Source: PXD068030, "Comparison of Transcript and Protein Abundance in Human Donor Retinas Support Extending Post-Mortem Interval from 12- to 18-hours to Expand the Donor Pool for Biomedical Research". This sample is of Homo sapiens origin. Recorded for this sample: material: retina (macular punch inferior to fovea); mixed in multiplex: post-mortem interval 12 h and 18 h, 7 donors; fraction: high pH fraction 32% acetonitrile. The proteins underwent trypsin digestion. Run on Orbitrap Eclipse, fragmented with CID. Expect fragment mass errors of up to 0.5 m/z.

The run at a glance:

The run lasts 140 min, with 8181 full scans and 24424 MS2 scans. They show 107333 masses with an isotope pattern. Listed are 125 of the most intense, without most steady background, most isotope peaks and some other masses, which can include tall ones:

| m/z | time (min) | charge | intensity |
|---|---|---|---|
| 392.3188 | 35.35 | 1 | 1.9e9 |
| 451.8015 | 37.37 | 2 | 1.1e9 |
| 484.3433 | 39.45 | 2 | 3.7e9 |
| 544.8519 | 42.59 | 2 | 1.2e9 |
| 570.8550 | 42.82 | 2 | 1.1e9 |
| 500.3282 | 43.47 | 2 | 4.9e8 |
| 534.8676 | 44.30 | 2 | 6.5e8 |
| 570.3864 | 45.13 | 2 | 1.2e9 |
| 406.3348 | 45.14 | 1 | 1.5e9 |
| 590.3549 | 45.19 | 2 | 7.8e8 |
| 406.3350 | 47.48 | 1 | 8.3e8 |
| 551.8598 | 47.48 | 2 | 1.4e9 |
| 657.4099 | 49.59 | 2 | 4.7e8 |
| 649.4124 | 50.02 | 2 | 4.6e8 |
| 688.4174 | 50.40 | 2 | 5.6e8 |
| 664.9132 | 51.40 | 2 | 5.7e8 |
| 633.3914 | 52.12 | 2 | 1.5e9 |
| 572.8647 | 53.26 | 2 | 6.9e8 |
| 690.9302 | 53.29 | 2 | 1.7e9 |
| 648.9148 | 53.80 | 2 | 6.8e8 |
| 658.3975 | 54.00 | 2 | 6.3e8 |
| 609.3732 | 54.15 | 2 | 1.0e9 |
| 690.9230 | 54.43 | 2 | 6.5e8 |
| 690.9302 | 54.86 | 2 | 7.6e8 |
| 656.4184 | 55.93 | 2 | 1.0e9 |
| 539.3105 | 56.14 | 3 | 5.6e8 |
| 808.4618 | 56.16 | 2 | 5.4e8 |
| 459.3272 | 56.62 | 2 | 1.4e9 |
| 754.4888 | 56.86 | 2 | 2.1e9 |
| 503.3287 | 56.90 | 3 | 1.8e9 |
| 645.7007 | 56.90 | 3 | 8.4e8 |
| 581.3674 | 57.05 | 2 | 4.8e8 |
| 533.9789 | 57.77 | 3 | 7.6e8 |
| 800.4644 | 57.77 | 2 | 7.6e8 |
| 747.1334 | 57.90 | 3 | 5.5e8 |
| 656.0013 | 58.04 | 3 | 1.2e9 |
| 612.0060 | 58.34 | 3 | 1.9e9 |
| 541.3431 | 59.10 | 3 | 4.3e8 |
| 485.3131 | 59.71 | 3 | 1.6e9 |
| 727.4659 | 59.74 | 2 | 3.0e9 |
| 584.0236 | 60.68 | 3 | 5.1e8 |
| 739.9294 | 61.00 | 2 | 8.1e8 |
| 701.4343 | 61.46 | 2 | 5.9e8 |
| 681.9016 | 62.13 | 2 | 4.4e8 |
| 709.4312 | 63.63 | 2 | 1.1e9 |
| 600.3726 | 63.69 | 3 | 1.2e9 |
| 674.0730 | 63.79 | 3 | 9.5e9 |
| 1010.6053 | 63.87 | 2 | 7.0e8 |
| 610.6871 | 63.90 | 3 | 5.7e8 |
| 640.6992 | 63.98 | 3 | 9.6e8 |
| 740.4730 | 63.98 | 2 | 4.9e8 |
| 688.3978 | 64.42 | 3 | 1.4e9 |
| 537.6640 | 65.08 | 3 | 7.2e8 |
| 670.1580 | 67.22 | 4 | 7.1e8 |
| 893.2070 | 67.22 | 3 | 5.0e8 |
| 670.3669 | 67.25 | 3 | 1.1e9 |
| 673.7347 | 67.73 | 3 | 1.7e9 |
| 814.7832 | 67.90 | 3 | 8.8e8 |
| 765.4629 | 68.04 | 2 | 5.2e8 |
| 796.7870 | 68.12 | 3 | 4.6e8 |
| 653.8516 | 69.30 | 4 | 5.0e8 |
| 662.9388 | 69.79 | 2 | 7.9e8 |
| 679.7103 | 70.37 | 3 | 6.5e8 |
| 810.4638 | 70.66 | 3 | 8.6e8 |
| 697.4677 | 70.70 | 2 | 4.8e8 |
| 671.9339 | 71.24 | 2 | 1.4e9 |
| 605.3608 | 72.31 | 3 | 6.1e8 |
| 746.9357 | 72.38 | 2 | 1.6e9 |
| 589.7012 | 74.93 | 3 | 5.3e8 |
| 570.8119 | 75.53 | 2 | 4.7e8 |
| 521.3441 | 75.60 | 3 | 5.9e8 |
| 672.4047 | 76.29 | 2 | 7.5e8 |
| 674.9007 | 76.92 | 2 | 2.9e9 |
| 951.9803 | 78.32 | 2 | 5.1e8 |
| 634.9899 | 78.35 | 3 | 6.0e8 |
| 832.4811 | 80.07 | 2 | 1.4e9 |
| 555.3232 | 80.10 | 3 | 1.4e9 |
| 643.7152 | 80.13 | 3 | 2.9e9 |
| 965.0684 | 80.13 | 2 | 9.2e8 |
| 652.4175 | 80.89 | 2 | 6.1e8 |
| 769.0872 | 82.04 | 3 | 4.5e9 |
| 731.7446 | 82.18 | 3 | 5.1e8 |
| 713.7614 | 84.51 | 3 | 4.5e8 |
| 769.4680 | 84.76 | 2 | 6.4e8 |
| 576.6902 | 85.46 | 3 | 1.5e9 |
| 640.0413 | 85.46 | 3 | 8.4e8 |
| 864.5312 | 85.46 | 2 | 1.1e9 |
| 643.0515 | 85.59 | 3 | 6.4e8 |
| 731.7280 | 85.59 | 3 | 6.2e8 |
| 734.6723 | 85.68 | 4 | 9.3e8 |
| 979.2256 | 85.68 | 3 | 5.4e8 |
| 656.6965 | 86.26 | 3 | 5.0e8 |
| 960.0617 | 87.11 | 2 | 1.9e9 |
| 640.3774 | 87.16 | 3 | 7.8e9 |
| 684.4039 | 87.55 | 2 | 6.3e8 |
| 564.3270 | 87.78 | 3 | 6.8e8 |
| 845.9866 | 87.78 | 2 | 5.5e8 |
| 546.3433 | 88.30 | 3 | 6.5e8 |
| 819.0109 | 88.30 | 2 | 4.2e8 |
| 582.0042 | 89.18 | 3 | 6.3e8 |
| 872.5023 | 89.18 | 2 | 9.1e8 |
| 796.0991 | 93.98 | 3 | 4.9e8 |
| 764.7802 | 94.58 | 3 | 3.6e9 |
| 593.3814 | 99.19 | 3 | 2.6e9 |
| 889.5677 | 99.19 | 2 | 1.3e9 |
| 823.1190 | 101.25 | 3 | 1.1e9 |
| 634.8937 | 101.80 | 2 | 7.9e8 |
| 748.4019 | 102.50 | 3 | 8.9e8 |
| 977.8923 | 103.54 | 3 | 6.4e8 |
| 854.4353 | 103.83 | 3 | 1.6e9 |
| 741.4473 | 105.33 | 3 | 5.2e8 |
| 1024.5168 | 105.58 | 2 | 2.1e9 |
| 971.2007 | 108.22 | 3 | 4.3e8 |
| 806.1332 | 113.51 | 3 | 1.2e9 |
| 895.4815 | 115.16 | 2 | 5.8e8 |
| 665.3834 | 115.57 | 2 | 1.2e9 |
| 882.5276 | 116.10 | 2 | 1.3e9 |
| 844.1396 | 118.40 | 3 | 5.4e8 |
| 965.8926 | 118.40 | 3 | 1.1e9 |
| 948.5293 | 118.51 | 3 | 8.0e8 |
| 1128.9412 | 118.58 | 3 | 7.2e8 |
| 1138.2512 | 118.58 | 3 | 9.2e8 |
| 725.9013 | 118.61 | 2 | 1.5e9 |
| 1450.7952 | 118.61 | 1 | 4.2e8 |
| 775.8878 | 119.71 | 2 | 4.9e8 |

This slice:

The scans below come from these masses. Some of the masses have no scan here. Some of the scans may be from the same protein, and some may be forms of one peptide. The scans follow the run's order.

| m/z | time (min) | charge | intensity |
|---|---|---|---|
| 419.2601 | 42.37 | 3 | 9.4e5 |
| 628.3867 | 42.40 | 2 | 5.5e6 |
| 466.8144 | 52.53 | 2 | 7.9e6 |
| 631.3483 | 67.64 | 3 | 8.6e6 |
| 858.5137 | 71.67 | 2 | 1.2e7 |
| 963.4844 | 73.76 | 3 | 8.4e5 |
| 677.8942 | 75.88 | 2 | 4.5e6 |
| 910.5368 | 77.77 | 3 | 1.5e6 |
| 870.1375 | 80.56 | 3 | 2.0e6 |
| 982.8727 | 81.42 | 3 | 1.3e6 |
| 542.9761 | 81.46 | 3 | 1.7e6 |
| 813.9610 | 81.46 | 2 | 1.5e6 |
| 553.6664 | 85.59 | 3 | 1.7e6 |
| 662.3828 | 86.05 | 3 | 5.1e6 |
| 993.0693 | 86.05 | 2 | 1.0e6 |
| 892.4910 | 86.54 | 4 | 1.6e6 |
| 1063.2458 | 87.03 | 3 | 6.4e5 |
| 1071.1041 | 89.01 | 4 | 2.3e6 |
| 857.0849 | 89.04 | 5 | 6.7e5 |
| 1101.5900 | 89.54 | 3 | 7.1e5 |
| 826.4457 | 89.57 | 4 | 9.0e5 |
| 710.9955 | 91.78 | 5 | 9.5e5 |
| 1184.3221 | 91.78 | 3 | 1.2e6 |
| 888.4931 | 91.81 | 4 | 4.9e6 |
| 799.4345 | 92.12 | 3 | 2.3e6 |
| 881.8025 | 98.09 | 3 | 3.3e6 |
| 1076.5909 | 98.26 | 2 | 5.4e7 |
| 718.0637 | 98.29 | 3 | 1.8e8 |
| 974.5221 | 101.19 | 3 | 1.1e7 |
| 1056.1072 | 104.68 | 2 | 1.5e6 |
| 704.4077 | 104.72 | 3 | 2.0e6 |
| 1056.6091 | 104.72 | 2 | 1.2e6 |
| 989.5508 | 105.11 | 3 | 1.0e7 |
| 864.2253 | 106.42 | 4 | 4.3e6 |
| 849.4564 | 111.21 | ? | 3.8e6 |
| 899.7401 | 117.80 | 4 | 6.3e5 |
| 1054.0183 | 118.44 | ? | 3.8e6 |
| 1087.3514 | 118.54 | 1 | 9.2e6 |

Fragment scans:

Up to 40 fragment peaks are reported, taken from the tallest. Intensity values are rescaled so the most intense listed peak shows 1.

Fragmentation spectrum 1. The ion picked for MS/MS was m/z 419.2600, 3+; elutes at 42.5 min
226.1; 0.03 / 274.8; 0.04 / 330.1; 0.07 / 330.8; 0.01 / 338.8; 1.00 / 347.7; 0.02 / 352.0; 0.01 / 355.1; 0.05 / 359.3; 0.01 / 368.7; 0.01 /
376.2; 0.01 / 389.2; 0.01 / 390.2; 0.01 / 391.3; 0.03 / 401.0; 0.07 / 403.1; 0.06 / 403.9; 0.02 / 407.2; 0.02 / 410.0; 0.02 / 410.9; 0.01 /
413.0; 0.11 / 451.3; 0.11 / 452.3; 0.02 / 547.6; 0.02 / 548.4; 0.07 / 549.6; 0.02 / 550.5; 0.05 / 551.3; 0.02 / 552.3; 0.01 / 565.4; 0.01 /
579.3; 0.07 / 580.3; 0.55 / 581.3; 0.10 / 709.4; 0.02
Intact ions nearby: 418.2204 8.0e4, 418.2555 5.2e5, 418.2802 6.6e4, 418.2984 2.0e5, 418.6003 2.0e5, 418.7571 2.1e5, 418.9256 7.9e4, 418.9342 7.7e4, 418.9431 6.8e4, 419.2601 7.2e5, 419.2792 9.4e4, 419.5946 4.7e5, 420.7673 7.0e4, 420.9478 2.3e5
Interpreted peaks:
451.3 → y1
226.1 → y1++
579.3 → y3
338.8 → y4++
580.3 → b3
452.3 → y1 iso1
581.3 → b3 iso1
Candidate: (tmtpro)-AFGPAGK(tmtpro) (prob. 95%)

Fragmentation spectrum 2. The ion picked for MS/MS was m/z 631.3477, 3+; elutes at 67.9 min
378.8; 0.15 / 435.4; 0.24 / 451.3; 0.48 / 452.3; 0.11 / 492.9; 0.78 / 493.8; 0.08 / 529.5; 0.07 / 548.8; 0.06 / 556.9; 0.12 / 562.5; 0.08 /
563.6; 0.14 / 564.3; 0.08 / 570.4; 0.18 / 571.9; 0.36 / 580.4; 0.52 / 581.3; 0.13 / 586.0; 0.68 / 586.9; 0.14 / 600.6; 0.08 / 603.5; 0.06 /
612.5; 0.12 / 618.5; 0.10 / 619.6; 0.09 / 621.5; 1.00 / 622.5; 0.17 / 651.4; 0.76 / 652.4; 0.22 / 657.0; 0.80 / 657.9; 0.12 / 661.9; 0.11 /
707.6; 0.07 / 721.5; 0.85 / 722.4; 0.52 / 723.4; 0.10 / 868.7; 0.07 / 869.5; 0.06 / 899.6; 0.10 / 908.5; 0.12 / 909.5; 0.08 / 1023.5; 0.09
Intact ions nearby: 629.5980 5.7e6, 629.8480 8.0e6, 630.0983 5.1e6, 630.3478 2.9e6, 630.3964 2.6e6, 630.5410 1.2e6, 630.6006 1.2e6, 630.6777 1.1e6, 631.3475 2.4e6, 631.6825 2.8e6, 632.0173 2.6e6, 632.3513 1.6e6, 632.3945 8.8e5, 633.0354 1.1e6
Interpreted peaks:
451.3 → y1
580.4 → y2
651.4 → y3
722.4 → y4
908.5 → y5
1023.5 → y6
661.9 → y8++
570.4 → b2
378.8 → b3++
435.4 → b4++
492.9 → b5++
586.0 → b6++
621.5 → b7++
657.0 → b8++
721.5 → b9++
612.5 → b7-H2O++
452.3 → y1 iso1
581.3 → y2 iso1
652.4 → y3 iso1
723.4 → y4 iso1
909.5 → y5 iso1
Candidate: (tmtpro)-QHWLDWAAEK(tmtpro) (prob. 99%)

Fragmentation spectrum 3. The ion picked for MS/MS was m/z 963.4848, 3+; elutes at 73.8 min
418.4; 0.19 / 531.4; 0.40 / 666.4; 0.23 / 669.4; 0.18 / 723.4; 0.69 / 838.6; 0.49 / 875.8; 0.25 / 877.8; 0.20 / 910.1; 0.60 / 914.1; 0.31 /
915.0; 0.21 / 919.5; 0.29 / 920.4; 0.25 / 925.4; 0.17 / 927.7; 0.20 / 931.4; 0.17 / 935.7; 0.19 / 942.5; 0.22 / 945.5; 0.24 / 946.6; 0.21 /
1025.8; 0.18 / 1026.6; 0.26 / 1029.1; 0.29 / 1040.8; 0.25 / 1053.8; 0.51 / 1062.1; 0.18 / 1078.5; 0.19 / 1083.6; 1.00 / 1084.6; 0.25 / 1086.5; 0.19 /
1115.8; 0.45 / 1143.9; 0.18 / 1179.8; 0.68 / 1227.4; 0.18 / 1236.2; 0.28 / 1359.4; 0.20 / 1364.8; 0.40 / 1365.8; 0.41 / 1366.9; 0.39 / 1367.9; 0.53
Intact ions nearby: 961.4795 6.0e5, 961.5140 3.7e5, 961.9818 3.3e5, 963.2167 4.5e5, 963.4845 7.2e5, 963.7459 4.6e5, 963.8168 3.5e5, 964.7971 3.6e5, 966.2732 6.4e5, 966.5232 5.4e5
Interpreted peaks:
666.4 → y4
723.4 → y5
838.6 → y6
669.4 → y10++
1179.8 → y19++
1236.2 → y20++
418.4 → b1
531.4 → b2
1025.8 → b15++
1083.6 → b16++
Candidate: (tmtpro)-IIPQFMC(cam)QGGDFTNHN(deam)GTGGK(tmtpro) (prob. 80%) / another sequence or form (prob. 20%)

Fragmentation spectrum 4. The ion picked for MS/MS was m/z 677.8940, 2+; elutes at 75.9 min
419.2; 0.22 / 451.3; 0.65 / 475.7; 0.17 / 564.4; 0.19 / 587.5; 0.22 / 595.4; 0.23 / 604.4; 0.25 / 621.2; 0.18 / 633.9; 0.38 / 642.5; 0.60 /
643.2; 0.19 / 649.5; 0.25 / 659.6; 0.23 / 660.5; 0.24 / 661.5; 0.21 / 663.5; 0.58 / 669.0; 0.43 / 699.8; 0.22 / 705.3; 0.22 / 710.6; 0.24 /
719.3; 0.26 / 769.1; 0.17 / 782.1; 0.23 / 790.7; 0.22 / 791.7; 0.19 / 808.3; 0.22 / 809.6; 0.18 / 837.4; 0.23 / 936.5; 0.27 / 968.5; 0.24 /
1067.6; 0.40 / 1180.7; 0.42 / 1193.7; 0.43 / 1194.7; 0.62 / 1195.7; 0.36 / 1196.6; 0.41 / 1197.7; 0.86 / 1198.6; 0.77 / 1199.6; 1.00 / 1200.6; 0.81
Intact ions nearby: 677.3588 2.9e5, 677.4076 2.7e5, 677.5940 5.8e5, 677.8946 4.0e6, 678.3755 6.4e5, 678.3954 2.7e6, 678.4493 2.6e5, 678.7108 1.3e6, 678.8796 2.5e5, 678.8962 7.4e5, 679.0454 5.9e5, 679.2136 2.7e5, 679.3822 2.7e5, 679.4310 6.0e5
Interpreted peaks:
587.5 → y5
936.5 → y7
419.2 → b1
968.5 → b5
1067.6 → b6
1180.7 → b7
837.4 → b4-H2O
669.0 → precursor-H2O++
Candidate: (tmtpro)-NWYSLVIR (prob. 90%)

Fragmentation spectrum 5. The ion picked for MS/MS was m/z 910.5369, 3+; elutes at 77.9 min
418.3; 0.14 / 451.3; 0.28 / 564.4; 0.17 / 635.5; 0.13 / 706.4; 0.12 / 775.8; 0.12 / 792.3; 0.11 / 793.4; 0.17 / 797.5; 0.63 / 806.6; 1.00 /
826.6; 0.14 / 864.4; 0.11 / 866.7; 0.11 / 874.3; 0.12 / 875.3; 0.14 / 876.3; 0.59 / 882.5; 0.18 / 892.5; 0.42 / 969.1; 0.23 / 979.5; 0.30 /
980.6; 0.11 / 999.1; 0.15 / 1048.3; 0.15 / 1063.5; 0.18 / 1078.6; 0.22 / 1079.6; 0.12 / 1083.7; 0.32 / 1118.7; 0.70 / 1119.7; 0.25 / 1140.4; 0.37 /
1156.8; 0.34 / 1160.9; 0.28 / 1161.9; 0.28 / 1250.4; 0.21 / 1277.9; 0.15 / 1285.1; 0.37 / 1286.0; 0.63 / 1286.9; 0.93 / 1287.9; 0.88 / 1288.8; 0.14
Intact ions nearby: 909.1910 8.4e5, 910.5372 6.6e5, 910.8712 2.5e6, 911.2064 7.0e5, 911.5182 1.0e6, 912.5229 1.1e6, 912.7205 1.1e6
Interpreted peaks:
451.3 → y1
564.4 → y2
635.5 → y3
706.4 → y4
793.4 → y5
1118.7 → y8
775.8 → y9++
826.6 → y10++
876.3 → y11++
999.1 → y13++
1063.5 → y14++
1156.8 → y16++
418.3 → b1
864.4 → b5
979.5 → b6
1078.6 → b7
806.6 → b9++
969.1 → b12++
1048.3 → b14++
1083.7 → b15++
1140.4 → b16++
797.5 → b9-H2O++
980.6 → b6 iso1
1079.6 → b7 iso1
1119.7 → y8 iso1
Candidate: (tmtpro)-ISVEMDVTK(tmtpro)PDLSAALK(tmtpro) (prob. 99%)

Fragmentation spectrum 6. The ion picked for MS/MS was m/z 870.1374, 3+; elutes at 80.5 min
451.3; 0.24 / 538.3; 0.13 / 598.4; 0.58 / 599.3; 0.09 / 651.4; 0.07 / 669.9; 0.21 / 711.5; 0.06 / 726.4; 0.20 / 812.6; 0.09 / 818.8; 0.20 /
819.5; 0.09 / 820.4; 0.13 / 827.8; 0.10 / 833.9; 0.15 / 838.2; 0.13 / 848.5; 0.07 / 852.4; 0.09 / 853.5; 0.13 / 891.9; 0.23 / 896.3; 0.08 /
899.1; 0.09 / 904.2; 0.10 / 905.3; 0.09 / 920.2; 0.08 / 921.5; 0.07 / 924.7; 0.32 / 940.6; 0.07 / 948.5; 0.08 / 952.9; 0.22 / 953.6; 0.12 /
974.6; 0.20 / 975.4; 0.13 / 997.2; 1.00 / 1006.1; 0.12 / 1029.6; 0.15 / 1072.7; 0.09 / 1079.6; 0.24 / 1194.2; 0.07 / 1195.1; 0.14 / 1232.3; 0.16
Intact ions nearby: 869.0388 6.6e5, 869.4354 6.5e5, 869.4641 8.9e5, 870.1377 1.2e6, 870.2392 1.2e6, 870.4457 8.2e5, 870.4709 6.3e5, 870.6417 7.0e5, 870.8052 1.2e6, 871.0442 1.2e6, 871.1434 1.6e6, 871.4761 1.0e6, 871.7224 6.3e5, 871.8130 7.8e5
Interpreted peaks:
451.3 → y1
598.4 → y2
711.5 → y3
812.6 → y4
1029.6 → y6
820.4 → b5
921.5 → b6
669.9 → b10++
726.4 → b11++
818.8 → b13++
899.1 → b14++
1006.1 → b16++
940.6 → b15-H2O++
997.2 → b16-H2O++
1079.6 → b8 or b17++
599.3 → y2 iso1
Candidate: (tmtpro)-TIDSVTSAQMLQGC(cam)TIFK(tmtpro) (prob. 90%)

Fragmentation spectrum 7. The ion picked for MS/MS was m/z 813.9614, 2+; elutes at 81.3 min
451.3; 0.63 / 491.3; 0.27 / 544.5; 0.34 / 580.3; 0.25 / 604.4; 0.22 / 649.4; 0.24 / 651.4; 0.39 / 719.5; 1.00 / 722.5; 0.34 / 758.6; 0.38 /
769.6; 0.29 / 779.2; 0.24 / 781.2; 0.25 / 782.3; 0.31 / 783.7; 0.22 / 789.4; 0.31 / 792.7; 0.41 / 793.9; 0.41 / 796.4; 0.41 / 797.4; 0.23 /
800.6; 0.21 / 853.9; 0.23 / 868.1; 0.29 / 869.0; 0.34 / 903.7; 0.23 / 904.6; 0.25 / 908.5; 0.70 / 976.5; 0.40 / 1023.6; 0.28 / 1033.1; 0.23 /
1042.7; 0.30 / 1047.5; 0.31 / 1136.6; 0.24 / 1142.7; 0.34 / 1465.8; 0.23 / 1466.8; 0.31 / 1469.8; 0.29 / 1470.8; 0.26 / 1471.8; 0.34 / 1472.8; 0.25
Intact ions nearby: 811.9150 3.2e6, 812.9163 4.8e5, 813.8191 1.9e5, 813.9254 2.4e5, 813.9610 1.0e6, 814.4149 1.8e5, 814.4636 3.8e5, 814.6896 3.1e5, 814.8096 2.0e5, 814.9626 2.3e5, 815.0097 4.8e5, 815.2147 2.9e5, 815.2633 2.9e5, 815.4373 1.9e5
Against scan 2, the neutral mass is about 265.11 Da lighter. Shared peaks include that scan's y1, y2, y3, y4, y5 and y6.
Interpreted peaks:
451.3 → y1
580.3 → y2
651.4 → y3
722.5 → y4
908.5 → y5
1023.6 → y6
1136.6 → y7
491.3 → b1
604.4 → b2
719.5 → b3
976.5 → b5
1047.5 → b6
Candidate: (tmtpro)-WLDWAAEK(tmtpro) (prob. 99%)

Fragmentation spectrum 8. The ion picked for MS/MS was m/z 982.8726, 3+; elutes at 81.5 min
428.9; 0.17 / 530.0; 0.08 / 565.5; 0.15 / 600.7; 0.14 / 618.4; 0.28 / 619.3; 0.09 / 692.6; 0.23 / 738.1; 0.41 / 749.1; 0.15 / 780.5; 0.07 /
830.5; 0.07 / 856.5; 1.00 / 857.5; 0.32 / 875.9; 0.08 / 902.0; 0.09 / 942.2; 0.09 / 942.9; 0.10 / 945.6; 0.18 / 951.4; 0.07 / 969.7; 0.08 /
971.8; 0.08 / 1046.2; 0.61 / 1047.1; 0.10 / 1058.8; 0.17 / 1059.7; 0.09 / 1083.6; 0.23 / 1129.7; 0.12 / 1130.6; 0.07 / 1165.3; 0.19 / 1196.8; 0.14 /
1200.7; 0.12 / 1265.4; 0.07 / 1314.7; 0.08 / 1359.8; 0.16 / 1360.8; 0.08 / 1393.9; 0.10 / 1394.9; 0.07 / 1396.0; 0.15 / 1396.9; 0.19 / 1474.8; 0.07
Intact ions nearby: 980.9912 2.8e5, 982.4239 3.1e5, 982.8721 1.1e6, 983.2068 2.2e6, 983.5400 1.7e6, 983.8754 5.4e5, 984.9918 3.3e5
Interpreted peaks:
856.5 → y5
428.9 → y5++
969.7 → y6
1083.6 → y7
1196.8 → y8
1359.8 → y9
1165.3 → y18++
1265.4 → y20++
618.4 → b3
830.5 → b5
945.6 → b6
530.0 → b7++
1129.7 → b8
565.5 → b8++
1200.7 → b9
1314.7 → b10
1474.8 → b11
738.1 → b11++
875.9 → b13++
1046.2 → b16++
619.3 → b3 iso1
857.5 → y5 iso1
1130.6 → b8 iso1
1360.8 → y9 iso1
Candidate: (tmtpro)-LTVPDDIAANC(cam)IYLNIPNK(tmtpro)GH (prob. 99%)

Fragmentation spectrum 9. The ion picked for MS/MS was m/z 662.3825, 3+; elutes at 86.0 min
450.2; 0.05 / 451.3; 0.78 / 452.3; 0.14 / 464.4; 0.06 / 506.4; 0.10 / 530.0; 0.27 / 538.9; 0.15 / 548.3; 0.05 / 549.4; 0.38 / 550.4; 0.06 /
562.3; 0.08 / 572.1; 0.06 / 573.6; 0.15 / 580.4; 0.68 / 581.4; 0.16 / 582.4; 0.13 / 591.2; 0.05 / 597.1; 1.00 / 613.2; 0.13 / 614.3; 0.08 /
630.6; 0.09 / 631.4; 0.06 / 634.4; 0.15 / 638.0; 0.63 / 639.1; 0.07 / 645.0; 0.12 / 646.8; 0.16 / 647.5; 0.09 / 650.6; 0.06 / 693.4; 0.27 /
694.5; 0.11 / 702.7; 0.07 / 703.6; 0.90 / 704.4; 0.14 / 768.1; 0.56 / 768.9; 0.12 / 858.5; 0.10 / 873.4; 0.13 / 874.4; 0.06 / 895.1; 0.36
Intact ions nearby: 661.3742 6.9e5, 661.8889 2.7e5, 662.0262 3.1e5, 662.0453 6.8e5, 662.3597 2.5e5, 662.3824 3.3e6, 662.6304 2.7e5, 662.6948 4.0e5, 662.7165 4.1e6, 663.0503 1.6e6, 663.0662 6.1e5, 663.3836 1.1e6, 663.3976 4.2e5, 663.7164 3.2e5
Interpreted peaks:
451.3 → y1
580.4 → y2
693.4 → y3
549.4 → b2
858.5 → b5
538.9 → b7++
646.8 → b9++
703.6 → b10++
768.1 → b11++
562.3 → y2-H2O
464.4 → b6-H2O++
530.0 → b7-H2O++
638.0 → b9-H2O++
634.4 → a3
452.3 → y1 iso1
550.4 → b2 iso1
581.4 → y2 iso1
694.5 → y3 iso1
Candidate: (tmtpro)-MLIPVSMSELEK(tmtpro) (prob. 99%)

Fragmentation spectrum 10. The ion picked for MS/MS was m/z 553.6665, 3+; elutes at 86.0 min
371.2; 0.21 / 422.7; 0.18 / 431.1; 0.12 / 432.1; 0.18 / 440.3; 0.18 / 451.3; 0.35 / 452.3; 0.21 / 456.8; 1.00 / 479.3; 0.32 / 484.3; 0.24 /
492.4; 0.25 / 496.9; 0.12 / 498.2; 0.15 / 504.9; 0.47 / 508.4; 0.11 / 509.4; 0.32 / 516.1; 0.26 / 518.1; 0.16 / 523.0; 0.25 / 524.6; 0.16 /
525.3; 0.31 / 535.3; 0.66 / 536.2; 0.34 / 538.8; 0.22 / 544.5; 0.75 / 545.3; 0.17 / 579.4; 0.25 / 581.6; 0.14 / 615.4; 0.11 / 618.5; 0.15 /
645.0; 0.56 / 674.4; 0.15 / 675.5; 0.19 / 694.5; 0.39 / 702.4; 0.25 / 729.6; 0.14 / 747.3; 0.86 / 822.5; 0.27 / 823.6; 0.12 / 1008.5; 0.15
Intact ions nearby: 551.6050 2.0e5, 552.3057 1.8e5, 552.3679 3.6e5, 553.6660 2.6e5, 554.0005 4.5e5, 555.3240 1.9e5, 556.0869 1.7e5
Interpreted peaks:
371.2 → y3
484.3 → y4
615.4 → y5
702.4 → y6
456.8 → y8++
618.5 → b3
747.3 → b4
479.3 → b6++
523.0 → b7++
645.0 → b9++
694.5 → b10++
579.4 → b8-H2O++
Candidate: (tmtpro)-SLIEPISMIVPR (prob. 99%)

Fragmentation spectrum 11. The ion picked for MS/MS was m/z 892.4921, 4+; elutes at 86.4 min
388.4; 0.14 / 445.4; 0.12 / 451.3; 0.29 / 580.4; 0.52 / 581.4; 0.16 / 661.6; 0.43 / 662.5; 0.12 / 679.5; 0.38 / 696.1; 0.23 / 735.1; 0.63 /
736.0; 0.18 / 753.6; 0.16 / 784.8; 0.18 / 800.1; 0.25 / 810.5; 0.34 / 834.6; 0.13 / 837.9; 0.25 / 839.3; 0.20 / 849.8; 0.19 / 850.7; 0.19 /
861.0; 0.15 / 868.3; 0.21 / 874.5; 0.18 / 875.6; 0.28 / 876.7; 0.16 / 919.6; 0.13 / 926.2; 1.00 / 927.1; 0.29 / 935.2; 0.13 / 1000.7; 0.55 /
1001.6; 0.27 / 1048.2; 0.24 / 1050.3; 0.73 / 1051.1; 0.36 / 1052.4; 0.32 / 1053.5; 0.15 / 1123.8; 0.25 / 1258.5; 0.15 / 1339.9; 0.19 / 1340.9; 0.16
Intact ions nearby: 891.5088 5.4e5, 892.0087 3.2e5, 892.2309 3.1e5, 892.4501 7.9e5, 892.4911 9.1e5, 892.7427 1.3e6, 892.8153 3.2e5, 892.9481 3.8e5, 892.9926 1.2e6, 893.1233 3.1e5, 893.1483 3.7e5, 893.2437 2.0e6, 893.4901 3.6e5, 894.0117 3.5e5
Interpreted peaks:
451.3 → y1
580.4 → y2
679.5 → y3
445.4 → y5++
661.6 → y6++
735.1 → y7++
784.8 → y8++
1258.5 → y16++
839.3 → y16+++
834.6 → b6
1052.4 → b8
753.6 → b12++
935.2 → b15++
1000.7 → b16++
1123.8 → b18++
1339.9 → b19++
926.2 → b15-H2O++
1050.3 → b17++ or y22+++
581.4 → y2 iso1
1053.5 → b8 iso1
Candidate: (tmtpro)-GGTNAEM(ox)APQIDYTVMVFK(tmtpro)PIVEK(tmtpro) (prob. 90%)

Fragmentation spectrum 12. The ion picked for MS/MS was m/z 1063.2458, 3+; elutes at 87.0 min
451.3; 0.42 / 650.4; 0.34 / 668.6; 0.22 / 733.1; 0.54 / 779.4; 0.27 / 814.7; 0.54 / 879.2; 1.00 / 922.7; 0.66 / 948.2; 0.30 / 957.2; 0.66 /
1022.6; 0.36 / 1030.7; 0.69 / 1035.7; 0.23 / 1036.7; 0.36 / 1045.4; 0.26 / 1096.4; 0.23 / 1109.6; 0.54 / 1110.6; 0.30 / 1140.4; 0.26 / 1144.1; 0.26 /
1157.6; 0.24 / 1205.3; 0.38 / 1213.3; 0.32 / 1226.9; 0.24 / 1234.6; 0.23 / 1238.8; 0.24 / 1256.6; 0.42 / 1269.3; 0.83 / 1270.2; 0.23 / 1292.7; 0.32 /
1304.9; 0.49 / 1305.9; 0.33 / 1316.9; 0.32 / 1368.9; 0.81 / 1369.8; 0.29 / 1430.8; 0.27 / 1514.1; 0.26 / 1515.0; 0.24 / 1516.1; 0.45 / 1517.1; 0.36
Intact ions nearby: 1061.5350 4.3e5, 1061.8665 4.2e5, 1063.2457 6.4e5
Interpreted peaks:
451.3 → y1
650.4 → y3
779.4 → y4
1022.6 → y6
1109.6 → y7
1256.6 → y8
1430.8 → y10
1036.7 → b4
668.6 → b6++
733.1 → b7++
814.7 → b8++
879.2 → b9++
922.7 → b10++
1140.4 → b14++
1269.3 → b16++
1304.9 → b17++
1368.9 → b18++
957.2 → b11-H2O++
1030.7 → b12-H2O++
1110.6 → y7 iso1
Candidate: (tmtpro)-K(tmtpro)IVSWLEYESSFSNEEAQK(tmtpro) selected as M+1 (prob. 99%)

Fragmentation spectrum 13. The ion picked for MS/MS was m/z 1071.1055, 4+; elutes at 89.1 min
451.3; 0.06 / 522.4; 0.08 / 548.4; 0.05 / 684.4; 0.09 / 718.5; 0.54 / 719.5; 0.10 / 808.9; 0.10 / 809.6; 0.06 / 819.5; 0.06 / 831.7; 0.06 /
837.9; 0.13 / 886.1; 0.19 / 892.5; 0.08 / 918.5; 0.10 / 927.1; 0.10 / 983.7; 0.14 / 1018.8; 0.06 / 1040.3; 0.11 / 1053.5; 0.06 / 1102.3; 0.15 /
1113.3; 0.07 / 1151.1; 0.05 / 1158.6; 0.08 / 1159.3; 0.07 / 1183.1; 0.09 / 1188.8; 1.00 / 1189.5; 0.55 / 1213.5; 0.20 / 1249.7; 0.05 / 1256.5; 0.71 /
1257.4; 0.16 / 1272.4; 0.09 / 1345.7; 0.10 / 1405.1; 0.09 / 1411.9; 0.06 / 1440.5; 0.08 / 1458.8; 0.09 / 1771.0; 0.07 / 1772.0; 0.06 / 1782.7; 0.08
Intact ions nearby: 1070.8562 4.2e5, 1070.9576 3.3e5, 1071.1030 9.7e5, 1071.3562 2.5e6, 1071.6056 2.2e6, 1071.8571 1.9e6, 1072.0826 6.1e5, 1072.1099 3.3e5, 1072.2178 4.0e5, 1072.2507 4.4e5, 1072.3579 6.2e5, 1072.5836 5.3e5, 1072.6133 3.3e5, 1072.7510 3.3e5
Interpreted peaks:
451.3 → y1
522.4 → y2
718.5 → y4
831.7 → y5
1771.0 → y14
886.1 → y14++
1102.3 → y15++
1158.6 → y16++
1272.4 → y19++
819.5 → b5
918.5 → b6
927.1 → b16++
983.7 → b17++
1040.3 → b18++
1256.5 → b19++
1405.1 → b22++
1440.5 → b23++
1782.7 → b29++
719.5 → y4 iso1
1772.0 → y14 iso1
Candidate: (tmtpro)-STNVIVDSGGFDELGGLLK(tmtpro)PTVASQNQNLPVAK(tmtpro) (prob. 90%)

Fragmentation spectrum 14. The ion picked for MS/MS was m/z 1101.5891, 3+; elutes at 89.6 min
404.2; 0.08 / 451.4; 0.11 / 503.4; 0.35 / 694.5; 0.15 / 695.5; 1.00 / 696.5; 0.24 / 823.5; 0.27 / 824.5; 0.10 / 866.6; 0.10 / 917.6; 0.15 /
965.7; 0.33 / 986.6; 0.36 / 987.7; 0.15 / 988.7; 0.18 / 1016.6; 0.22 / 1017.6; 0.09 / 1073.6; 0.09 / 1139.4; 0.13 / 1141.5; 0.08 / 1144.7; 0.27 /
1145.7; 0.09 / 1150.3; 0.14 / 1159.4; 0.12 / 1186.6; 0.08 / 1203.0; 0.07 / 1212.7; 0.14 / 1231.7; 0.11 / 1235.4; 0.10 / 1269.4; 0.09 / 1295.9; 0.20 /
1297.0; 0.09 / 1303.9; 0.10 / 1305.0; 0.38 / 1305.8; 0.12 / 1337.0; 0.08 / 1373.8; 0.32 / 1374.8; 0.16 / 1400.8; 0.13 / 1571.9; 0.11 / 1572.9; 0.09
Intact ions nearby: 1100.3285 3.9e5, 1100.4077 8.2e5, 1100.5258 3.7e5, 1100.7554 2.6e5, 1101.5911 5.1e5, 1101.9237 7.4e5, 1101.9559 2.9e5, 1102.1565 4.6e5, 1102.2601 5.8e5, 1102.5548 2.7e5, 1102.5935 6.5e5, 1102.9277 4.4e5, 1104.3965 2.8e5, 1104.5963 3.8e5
Interpreted peaks:
451.4 → y1
695.5 → y3
823.5 → y5
986.6 → y6
1186.6 → y8
866.6 → y15++
965.7 → y17++
1400.8 → y26++
404.2 → b1
503.4 → b2
917.6 → b6
1016.6 → b7
1144.7 → b8
1373.8 → b11
1571.9 → b13
1159.4 → b22++
1269.4 → b24++
1305.0 → b25++
1150.3 → b22-H2O++
1231.7 → b23-H2O++
1295.9 → b25-H2O++
988.7 → a7
696.5 → y3 iso1
824.5 → y5 iso1
987.7 → y6 iso1
1017.6 → b7 iso1
1145.7 → b8 iso1
1374.8 → b11 iso1
1572.9 → b13 iso1
Candidate: (tmtpro)-VVPGFIVQGGDPTGTGSGGESIYGAPFK(tmtpro) (prob. 90%)

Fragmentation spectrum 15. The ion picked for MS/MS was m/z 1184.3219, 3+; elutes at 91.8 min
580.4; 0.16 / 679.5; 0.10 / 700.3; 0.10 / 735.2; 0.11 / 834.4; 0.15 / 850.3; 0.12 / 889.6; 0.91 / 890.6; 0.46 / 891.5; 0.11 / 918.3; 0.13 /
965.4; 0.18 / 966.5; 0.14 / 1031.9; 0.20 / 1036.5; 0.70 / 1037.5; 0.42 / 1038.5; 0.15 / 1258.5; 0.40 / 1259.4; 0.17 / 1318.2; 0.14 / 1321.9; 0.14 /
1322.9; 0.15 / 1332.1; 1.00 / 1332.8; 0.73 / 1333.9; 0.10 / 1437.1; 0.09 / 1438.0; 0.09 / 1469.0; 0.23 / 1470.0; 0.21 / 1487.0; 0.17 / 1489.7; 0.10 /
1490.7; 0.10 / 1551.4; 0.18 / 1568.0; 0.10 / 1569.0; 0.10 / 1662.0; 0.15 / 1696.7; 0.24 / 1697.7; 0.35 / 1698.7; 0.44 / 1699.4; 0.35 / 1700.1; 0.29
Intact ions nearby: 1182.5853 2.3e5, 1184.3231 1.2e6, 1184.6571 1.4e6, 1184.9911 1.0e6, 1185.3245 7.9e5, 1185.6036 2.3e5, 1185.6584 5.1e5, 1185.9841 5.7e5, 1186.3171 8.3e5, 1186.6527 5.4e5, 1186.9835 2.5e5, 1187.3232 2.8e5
Relative to scan 11, the neutral mass is about 16.00 Da lighter. Recurring here: scan 11's b6, y2, y3, y7++ and y16++. Shifted by that mass, divided by the ion's charge: that scan's b8 to 1036.5, b19++ to 1332.1.
Interpreted peaks:
580.4 → y2
679.5 → y3
889.6 → y5
1321.9 → y6
1469.0 → y7
735.2 → y7++
1568.0 → y8
850.3 → y9++
1031.9 → y12++
1258.5 → y16++
834.4 → b6
965.4 → b7
1036.5 → b8
1489.7 → b12
1332.1 → b19++
1437.1 → b21++
1322.9 → b19-H2O++
890.6 → y5 iso1
966.5 → b7 iso1
1037.5 → b8 iso1
1470.0 → y7 iso1
1490.7 → b12 iso1
1569.0 → y8 iso1
Candidate: (tmtpro)-GGTNAEMAPQIDYTVMVFK(tmtpro)PIVEK(tmtpro) (prob. 90%)

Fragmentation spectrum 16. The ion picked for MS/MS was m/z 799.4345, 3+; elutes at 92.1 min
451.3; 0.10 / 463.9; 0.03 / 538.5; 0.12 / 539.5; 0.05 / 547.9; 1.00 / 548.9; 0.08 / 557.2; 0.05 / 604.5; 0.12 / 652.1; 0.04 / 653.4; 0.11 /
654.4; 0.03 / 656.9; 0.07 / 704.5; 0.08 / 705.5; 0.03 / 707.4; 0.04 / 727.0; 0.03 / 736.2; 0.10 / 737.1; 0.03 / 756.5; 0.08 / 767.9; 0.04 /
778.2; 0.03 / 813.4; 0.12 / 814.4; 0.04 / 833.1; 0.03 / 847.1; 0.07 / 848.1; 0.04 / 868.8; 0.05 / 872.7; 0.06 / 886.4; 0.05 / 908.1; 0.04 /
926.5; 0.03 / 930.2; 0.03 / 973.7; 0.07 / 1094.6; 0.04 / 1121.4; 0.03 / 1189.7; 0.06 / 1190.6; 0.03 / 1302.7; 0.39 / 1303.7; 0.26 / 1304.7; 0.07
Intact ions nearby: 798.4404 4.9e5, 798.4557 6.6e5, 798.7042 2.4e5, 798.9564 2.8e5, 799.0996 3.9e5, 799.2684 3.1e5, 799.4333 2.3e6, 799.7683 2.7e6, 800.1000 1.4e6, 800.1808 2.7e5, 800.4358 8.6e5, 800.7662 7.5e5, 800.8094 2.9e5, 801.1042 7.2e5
Interpreted peaks:
451.3 → y1
538.5 → y2
653.4 → y3
813.4 → y4
926.5 → y5
463.9 → y5++
1094.6 → y7
547.9 → y7++
604.5 → y8++
704.5 → y10++
1302.7 → b11
736.2 → b13++
973.7 → b17++
727.0 → b13-H2O++
539.5 → y2 iso1
654.4 → y3 iso1
814.4 → y4 iso1
1303.7 → b11 iso1
Candidate: LDYFLLSHSLLPALC(cam)DSK(tmtpro) (prob. 99%)

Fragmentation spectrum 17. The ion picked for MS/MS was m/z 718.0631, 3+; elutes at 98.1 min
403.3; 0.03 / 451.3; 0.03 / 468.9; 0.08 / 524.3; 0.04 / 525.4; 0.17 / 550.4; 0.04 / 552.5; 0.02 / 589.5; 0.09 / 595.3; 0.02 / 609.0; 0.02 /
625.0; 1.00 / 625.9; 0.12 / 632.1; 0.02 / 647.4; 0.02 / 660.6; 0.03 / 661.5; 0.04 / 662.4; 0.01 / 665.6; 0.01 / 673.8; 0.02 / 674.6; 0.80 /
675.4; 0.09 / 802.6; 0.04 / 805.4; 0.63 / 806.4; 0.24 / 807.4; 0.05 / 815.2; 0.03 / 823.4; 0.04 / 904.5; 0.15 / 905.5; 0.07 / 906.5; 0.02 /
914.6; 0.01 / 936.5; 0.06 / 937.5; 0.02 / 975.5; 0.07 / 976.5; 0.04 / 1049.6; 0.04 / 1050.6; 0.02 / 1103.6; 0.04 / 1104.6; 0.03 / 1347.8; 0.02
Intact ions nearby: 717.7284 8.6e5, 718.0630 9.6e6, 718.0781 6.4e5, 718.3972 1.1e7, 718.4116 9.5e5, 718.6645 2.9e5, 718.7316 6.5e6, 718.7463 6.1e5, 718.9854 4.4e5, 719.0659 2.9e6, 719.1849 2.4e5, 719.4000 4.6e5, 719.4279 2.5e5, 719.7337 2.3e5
Interpreted peaks:
524.3 → y4
595.3 → y5
805.4 → y7
403.3 → y7++
904.5 → y8
975.5 → y9
1103.6 → y10
552.5 → y10++
823.4 → b5
936.5 → b6
1049.6 → b7
525.4 → b7++
589.5 → b8++
625.0 → b9++
1347.8 → b10
674.6 → b10++
815.2 → b13++
905.5 → y8 iso1
937.5 → b6 iso1
976.5 → y9 iso1
1050.6 → b7 iso1
1104.6 → y10 iso1
Candidate: (tmtpro)-QGFGELLQAVPLADSFR (prob. 99%)

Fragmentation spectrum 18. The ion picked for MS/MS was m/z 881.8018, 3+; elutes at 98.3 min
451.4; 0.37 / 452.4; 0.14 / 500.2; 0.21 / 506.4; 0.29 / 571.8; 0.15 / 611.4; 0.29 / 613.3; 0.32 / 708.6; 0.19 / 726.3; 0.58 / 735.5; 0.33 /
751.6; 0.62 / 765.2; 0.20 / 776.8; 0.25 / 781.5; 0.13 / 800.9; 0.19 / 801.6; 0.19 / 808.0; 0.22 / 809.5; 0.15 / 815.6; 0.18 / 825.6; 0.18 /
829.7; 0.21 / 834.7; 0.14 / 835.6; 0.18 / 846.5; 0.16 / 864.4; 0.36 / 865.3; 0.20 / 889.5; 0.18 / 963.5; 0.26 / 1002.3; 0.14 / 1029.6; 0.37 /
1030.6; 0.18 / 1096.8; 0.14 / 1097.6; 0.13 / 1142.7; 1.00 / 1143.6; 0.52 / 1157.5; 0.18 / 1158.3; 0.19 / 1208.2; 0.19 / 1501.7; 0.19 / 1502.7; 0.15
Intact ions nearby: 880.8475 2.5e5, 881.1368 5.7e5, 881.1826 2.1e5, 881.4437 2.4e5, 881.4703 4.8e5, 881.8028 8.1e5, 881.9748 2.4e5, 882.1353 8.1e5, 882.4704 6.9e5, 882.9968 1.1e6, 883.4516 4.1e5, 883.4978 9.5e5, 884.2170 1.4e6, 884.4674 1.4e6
Interpreted peaks:
451.4 → y1
611.4 → y2
726.3 → y3
889.5 → y4
1501.7 → y10
751.6 → y10++
808.0 → y11++
781.5 → b4
1029.6 → b6
1142.7 → b7
1096.8 → b16++
452.4 → y1 iso1
1030.6 → b6 iso1
1143.6 → b7 iso1
1502.7 → y10 iso1
Candidate: (tmtpro)-ISYLTFLPSADEIYDC(cam)K(tmtpro) (prob. 99%)

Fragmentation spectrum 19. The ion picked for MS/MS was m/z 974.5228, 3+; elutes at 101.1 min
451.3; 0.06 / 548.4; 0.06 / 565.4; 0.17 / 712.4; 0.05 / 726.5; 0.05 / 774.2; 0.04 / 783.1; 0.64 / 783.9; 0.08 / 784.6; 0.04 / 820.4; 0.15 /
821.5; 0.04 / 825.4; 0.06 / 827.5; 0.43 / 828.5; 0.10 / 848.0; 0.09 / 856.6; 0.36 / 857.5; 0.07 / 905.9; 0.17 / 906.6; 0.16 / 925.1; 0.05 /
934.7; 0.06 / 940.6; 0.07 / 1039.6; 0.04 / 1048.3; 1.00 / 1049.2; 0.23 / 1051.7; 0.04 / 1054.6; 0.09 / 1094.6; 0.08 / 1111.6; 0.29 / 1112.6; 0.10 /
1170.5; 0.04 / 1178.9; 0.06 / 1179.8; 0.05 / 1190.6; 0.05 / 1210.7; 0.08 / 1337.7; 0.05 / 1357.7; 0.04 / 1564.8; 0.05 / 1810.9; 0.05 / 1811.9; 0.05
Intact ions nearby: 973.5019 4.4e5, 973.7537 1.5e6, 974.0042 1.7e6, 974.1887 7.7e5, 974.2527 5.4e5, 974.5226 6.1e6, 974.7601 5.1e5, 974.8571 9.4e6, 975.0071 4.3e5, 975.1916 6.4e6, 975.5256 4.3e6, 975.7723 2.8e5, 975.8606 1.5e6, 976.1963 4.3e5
Interpreted peaks:
451.3 → y1
565.4 → y2
712.4 → y3
827.5 → y4
940.6 → y5
1054.6 → y6
1111.6 → y7
1210.7 → y8
1357.7 → y9
1051.7 → y16++
820.4 → b5
1190.6 → b9
1337.7 → b10
726.5 → b11++
1564.8 → b12
783.1 → b12++
856.6 → b13++
1810.9 → b14
905.9 → b14++
934.7 → b15++
1048.3 → b17++
548.4 → y2-NH3
1094.6 → y7-NH3
821.5 → b5 iso1
828.5 → y4 iso1
1112.6 → y7 iso1
1811.9 → b14 iso1
Candidate: (tmtpro)-VEGTEPTTAFNLFVGNLN(deam)FNK(tmtpro) (prob. 98%)

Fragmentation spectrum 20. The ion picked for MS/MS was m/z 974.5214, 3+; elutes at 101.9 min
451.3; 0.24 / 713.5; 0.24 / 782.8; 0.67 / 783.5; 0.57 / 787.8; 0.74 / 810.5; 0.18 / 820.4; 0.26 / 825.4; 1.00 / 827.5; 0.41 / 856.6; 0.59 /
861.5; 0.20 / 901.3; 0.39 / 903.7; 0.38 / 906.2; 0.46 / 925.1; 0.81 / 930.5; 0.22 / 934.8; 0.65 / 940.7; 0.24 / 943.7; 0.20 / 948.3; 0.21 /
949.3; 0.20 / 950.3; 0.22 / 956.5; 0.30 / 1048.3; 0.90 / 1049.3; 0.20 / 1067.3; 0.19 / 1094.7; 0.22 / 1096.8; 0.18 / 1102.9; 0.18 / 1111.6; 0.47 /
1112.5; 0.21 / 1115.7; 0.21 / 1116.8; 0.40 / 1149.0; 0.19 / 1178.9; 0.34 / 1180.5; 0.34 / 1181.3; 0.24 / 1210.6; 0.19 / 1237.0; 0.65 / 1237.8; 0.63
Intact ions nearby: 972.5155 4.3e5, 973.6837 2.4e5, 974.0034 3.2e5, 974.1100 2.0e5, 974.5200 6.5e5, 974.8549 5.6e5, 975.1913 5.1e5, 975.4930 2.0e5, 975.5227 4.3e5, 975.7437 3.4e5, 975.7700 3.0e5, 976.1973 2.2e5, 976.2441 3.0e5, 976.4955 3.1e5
The same precursor as scan 19. A modification may sit on another residue here, which would move the fragments between the two sites. Recurring here: that scan's b14++, b15++, b17++, y1, y4, y5, y7 and y8.
Interpreted peaks:
451.3 → y1
713.5 → y3
827.5 → y4
940.7 → y5
1111.6 → y7
1210.6 → y8
820.4 → b5
782.8 → b12++
856.6 → b13++
906.2 → b14++
934.8 → b15++
1048.3 → b17++
1178.9 → b19++
810.5 → y4-NH3
1094.7 → y7-NH3
943.7 → y14-H2O++
1112.5 → y7 iso1
Candidate: (tmtpro)-VEGTEPTTAFNLFVGNLNFN(deam)K(tmtpro) (prob. 75%) / (tmtpro)-VEGTEPTTAFNLFVGNLN(deam)FNK(tmtpro) (prob. 10%)

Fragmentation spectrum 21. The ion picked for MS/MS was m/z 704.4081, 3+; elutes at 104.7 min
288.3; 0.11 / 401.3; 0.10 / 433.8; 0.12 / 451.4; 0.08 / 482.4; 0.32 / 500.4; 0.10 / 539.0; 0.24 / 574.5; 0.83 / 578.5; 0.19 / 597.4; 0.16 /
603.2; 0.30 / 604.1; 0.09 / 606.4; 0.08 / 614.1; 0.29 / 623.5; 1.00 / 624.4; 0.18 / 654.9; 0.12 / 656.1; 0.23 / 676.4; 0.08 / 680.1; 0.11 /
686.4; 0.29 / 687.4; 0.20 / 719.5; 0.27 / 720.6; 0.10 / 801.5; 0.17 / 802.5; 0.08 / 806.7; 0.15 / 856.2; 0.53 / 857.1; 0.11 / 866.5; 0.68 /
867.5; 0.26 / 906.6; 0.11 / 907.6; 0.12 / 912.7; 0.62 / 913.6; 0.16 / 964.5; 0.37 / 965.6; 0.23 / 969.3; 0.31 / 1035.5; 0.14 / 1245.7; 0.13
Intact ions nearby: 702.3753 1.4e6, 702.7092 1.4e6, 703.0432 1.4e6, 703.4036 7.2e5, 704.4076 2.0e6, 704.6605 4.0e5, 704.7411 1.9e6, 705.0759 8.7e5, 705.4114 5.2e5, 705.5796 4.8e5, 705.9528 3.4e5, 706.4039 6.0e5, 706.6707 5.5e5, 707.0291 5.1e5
Interpreted peaks:
288.3 → y2
401.3 → y3
500.4 → y4
686.4 → y6
801.5 → y7
964.5 → y8
1035.5 → y9
1245.7 → y11
623.5 → y11++
606.4 → b3
719.5 → b4
866.5 → b5
433.8 → b5++
539.0 → b7++
574.5 → b8++
656.1 → b9++
806.7 → b12++
856.2 → b13++
912.7 → b14++
969.3 → b15++
482.4 → y4-H2O
578.5 → a3
720.6 → b4 iso1
802.5 → y7 iso1
867.5 → b5 iso1
965.6 → y8 iso1
Candidate: (tmtpro)-LTSIFPIAYDGEVLLR (prob. 99%)

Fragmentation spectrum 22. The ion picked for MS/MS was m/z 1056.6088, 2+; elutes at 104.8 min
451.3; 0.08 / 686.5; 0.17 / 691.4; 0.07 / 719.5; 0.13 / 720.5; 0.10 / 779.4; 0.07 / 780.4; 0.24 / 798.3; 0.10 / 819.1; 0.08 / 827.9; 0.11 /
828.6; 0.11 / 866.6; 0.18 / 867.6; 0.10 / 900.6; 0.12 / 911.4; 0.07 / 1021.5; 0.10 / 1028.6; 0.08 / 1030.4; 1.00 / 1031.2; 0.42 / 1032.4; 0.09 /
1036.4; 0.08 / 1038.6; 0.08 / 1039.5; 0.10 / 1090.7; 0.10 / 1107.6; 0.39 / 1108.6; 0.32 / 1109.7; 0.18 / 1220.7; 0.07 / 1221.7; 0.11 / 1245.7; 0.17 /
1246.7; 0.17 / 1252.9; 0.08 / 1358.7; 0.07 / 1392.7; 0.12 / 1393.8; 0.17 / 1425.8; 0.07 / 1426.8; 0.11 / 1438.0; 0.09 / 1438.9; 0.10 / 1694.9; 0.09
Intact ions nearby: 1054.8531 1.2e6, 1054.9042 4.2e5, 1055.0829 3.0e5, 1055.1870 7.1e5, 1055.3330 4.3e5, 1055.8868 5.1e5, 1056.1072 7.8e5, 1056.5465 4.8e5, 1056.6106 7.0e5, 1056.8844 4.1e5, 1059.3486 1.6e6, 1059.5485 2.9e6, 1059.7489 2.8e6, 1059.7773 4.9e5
Interpreted peaks:
686.5 → y6
1245.7 → y11
1392.7 → y12
719.5 → b4
866.6 → b5
1425.8 → b10
691.4 → a4
867.6 → b5 iso1
Candidate: (tmtpro)-LTSIFPIAYDGEVLLR selected as M+1 (prob. 60%) / another sequence or form (prob. 40%)

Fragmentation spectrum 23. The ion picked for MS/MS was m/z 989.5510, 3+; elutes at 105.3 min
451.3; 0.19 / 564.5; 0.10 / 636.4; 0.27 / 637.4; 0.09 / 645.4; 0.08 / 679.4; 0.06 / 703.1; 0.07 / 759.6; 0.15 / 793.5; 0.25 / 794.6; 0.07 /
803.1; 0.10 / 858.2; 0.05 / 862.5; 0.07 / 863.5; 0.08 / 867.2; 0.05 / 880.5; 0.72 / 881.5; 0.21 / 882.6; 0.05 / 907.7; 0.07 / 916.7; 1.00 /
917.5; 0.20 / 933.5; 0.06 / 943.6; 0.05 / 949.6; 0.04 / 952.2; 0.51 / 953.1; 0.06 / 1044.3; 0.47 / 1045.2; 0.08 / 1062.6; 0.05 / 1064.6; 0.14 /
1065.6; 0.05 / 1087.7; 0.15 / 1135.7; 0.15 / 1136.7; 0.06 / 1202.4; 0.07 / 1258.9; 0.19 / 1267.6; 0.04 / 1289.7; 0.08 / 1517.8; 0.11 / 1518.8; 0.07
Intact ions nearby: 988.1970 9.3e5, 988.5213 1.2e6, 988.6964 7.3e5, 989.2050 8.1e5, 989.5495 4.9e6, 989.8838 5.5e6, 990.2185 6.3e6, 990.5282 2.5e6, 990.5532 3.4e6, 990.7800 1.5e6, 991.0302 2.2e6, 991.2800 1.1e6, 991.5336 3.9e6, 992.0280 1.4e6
Interpreted peaks:
451.3 → y1
564.5 → y2
679.4 → y3
793.5 → y4
880.5 → y5
1064.6 → y7
1135.7 → y8
636.4 → b3
933.5 → b6
1062.6 → b7
1289.7 → b9
645.4 → b9++
1517.8 → b11
759.6 → b11++
803.1 → b12++
867.2 → b13++
916.7 → b14++
952.2 → b15++
1044.3 → b17++
1087.7 → b18++
1202.4 → b20++
1258.9 → b21++
862.5 → y5-H2O
863.5 → y5-NH3
858.2 → b13-H2O++
907.7 → b14-H2O++
637.4 → b3 iso1
794.6 → y4 iso1
881.5 → y5 iso1
1065.6 → y7 iso1
1136.7 → y8 iso1
1518.8 → b11 iso1
Candidate: (tmtpro)-SLMPSLENLDLSQVAAISNDLK(tmtpro) (prob. 99%)

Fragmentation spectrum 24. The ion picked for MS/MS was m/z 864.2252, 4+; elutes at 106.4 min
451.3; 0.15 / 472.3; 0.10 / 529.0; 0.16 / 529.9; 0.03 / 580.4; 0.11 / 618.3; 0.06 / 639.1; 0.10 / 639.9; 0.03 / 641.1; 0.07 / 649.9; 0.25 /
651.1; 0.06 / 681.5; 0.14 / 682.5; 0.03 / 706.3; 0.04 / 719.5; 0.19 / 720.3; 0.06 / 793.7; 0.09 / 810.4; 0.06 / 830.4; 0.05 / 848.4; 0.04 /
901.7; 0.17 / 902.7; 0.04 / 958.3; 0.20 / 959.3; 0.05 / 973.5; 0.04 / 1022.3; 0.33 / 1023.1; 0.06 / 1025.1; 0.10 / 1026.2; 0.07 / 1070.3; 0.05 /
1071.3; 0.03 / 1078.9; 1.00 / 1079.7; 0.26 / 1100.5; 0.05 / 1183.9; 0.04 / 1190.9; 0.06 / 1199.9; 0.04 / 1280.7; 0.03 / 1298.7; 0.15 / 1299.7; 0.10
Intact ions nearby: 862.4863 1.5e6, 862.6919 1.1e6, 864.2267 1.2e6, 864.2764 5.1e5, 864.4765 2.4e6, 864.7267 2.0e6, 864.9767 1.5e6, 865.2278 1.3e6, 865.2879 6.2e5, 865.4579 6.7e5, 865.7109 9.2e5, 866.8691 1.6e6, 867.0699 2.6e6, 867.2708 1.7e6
Interpreted peaks:
451.3 → y1
580.4 → y2
681.5 → y3
810.4 → y4
973.5 → y5
1298.7 → y8
649.9 → y8++
1199.9 → y18++
472.3 → b6++
529.0 → b7++
793.7 → b12++
901.7 → b14++
958.3 → b15++
1022.3 → b16++
1078.9 → b17++
1183.9 → b19++
1280.7 → y8-H2O
682.5 → y3 iso1
1299.7 → y8 iso1
Candidate: (tmtpro)-VLHAAFIPFGDITDIQIPLDYETEK(tmtpro) (prob. 99%)

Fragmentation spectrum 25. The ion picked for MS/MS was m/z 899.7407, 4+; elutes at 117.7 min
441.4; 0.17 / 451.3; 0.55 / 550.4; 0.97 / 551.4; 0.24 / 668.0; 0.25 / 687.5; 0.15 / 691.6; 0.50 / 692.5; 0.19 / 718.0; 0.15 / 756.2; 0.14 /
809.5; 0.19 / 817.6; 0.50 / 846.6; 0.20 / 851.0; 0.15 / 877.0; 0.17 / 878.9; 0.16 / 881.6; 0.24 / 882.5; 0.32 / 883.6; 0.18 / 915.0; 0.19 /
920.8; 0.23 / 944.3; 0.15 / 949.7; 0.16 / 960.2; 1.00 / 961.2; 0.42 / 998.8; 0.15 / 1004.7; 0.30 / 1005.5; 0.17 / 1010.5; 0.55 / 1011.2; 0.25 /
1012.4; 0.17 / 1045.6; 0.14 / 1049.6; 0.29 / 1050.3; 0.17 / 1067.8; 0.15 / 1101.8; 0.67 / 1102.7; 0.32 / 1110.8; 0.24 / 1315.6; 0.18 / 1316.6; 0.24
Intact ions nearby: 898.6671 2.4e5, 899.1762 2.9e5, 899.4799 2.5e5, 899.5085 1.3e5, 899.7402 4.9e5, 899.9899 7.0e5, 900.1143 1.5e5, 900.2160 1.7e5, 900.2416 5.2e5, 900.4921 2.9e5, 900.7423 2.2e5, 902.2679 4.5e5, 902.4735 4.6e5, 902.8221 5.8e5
Interpreted peaks:
451.3 → y1
550.4 → y2
1010.5 → y16++
846.6 → b12++
960.2 → b14++
1110.8 → b17++
944.3 → y15-H2O++
1316.6 → b9-H2O
1101.8 → b17-H2O++
551.4 → y2 iso1
Candidate: (tmtpro)-C(cam)SALEELNLENNNISTLPESLLSSLVK(tmtpro) (prob. 60%) / another sequence or form (prob. 40%)

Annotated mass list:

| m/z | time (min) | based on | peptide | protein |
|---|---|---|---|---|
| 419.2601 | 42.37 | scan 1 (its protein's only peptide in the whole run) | (tmtpro)-AFGPAGK(tmtpro) | SLC38A5 (rests on one peptide) |
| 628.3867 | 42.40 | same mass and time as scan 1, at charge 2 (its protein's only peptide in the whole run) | (tmtpro)-AFGPAGK(tmtpro) | SLC38A5 (rests on one peptide) |
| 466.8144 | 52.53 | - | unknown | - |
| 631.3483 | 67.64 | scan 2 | (tmtpro)-QHWLDWAAEK(tmtpro) | SLC15A2 |
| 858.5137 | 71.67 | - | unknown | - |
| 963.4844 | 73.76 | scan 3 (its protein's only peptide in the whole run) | (tmtpro)-IIPQFMC(cam)QGGDFTNHN(deam)GTGGK(tmtpro) (uncertain) | PPIE, if the peptide is right (rests on one peptide) |
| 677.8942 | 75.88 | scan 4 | (tmtpro)-NWYSLVIR | SLC15A2 |
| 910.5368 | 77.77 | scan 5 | (tmtpro)-ISVEMDVTK(tmtpro)PDLSAALK(tmtpro) | NEFL |
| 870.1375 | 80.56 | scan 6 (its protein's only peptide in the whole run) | (tmtpro)-TIDSVTSAQMLQGC(cam)TIFK(tmtpro) | IGF1R (rests on one peptide) |
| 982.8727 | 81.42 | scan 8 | (tmtpro)-LTVPDDIAANC(cam)IYLNIPNK(tmtpro)GH | DDAH1 |
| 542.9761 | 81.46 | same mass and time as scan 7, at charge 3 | (tmtpro)-WLDWAAEK(tmtpro) | SLC15A2 |
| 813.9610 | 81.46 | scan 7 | (tmtpro)-WLDWAAEK(tmtpro) | SLC15A2 |
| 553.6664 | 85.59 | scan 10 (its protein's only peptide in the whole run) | (tmtpro)-SLIEPISMIVPR | CORO2A (rests on one peptide) |
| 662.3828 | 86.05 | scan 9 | (tmtpro)-MLIPVSMSELEK(tmtpro) | DDAH1 |
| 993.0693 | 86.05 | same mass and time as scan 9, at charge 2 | (tmtpro)-MLIPVSMSELEK(tmtpro) | DDAH1 |
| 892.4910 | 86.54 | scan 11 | (tmtpro)-GGTNAEM(ox)APQIDYTVMVFK(tmtpro)PIVEK(tmtpro) | RTCA |
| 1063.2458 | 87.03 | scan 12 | (tmtpro)-K(tmtpro)IVSWLEYESSFSNEEAQK(tmtpro) selected as M+1 | FKBP4 |
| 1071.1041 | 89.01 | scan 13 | (tmtpro)-STNVIVDSGGFDELGGLLK(tmtpro)PTVASQNQNLPVAK(tmtpro) | PICALM |
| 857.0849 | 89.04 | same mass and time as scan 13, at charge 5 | (tmtpro)-STNVIVDSGGFDELGGLLK(tmtpro)PTVASQNQNLPVAK(tmtpro) | PICALM |
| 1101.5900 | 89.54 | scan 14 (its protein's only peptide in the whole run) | (tmtpro)-VVPGFIVQGGDPTGTGSGGESIYGAPFK(tmtpro) | CWC27 (rests on one peptide) |
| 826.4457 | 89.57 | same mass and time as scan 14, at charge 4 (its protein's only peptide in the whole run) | (tmtpro)-VVPGFIVQGGDPTGTGSGGESIYGAPFK(tmtpro) | CWC27 (rests on one peptide) |
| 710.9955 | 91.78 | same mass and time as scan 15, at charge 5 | (tmtpro)-GGTNAEMAPQIDYTVMVFK(tmtpro)PIVEK(tmtpro) | RTCA |
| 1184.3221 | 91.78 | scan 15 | (tmtpro)-GGTNAEMAPQIDYTVMVFK(tmtpro)PIVEK(tmtpro) | RTCA |
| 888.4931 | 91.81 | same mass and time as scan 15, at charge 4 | (tmtpro)-GGTNAEMAPQIDYTVMVFK(tmtpro)PIVEK(tmtpro) | RTCA |
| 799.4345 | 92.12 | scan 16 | LDYFLLSHSLLPALC(cam)DSK(tmtpro) | APEX1 |
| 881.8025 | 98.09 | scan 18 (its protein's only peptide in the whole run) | (tmtpro)-ISYLTFLPSADEIYDC(cam)K(tmtpro) | HLA-DQA2 (rests on one peptide) |
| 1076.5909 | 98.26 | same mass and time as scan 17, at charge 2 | (tmtpro)-QGFGELLQAVPLADSFR | APEX1 |
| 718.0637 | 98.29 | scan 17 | (tmtpro)-QGFGELLQAVPLADSFR | APEX1 |
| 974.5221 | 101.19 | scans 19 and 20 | (tmtpro)-VEGTEPTTAFNLFVGNLN(deam)FNK(tmtpro) | NCL |
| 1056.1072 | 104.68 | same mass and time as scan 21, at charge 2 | (tmtpro)-LTSIFPIAYDGEVLLR | MYCBP2 |
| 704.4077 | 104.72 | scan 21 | (tmtpro)-LTSIFPIAYDGEVLLR | MYCBP2 |
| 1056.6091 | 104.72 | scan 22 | (tmtpro)-LTSIFPIAYDGEVLLR selected as M+1 (uncertain) | MYCBP2, if the peptide is right |
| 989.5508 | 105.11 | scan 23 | (tmtpro)-SLMPSLENLDLSQVAAISNDLK(tmtpro) | NEFL |
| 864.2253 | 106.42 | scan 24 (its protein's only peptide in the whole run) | (tmtpro)-VLHAAFIPFGDITDIQIPLDYETEK(tmtpro) | PPIE (rests on one peptide) |
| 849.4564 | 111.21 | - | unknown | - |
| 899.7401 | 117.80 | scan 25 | (tmtpro)-C(cam)SALEELNLENNNISTLPESLLSSLVK(tmtpro) (uncertain) | SHOC2, if the peptide is right |
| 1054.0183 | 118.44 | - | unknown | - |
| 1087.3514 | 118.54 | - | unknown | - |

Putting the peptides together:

- Scans 2, 4 and 7: 3 peptides of Solute carrier family 15 member 2 (SLC15A2, Q16348). These scans cover residues 278-287 and 485-492 of its 729 residues.
- Scans 5 and 23: 2 peptides of Neurofilament light polypeptide (NEFL, P07196). These scans cover residues 63-84 and 243-259 of its 543 residues.
- Scans 8 and 9: 2 peptides of N(G),N(G)-dimethylarginine dimethylaminohydrolase 1 (DDAH1, O94760). These scans cover residues 212-232 and 256-267 of its 285 residues.
- Scans 16 and 17: 2 peptides of DNA repair nuclease/redox regulator APEX1 (APEX1, P27695). These scans cover residues 238-254 and 282-299 of its 318 residues.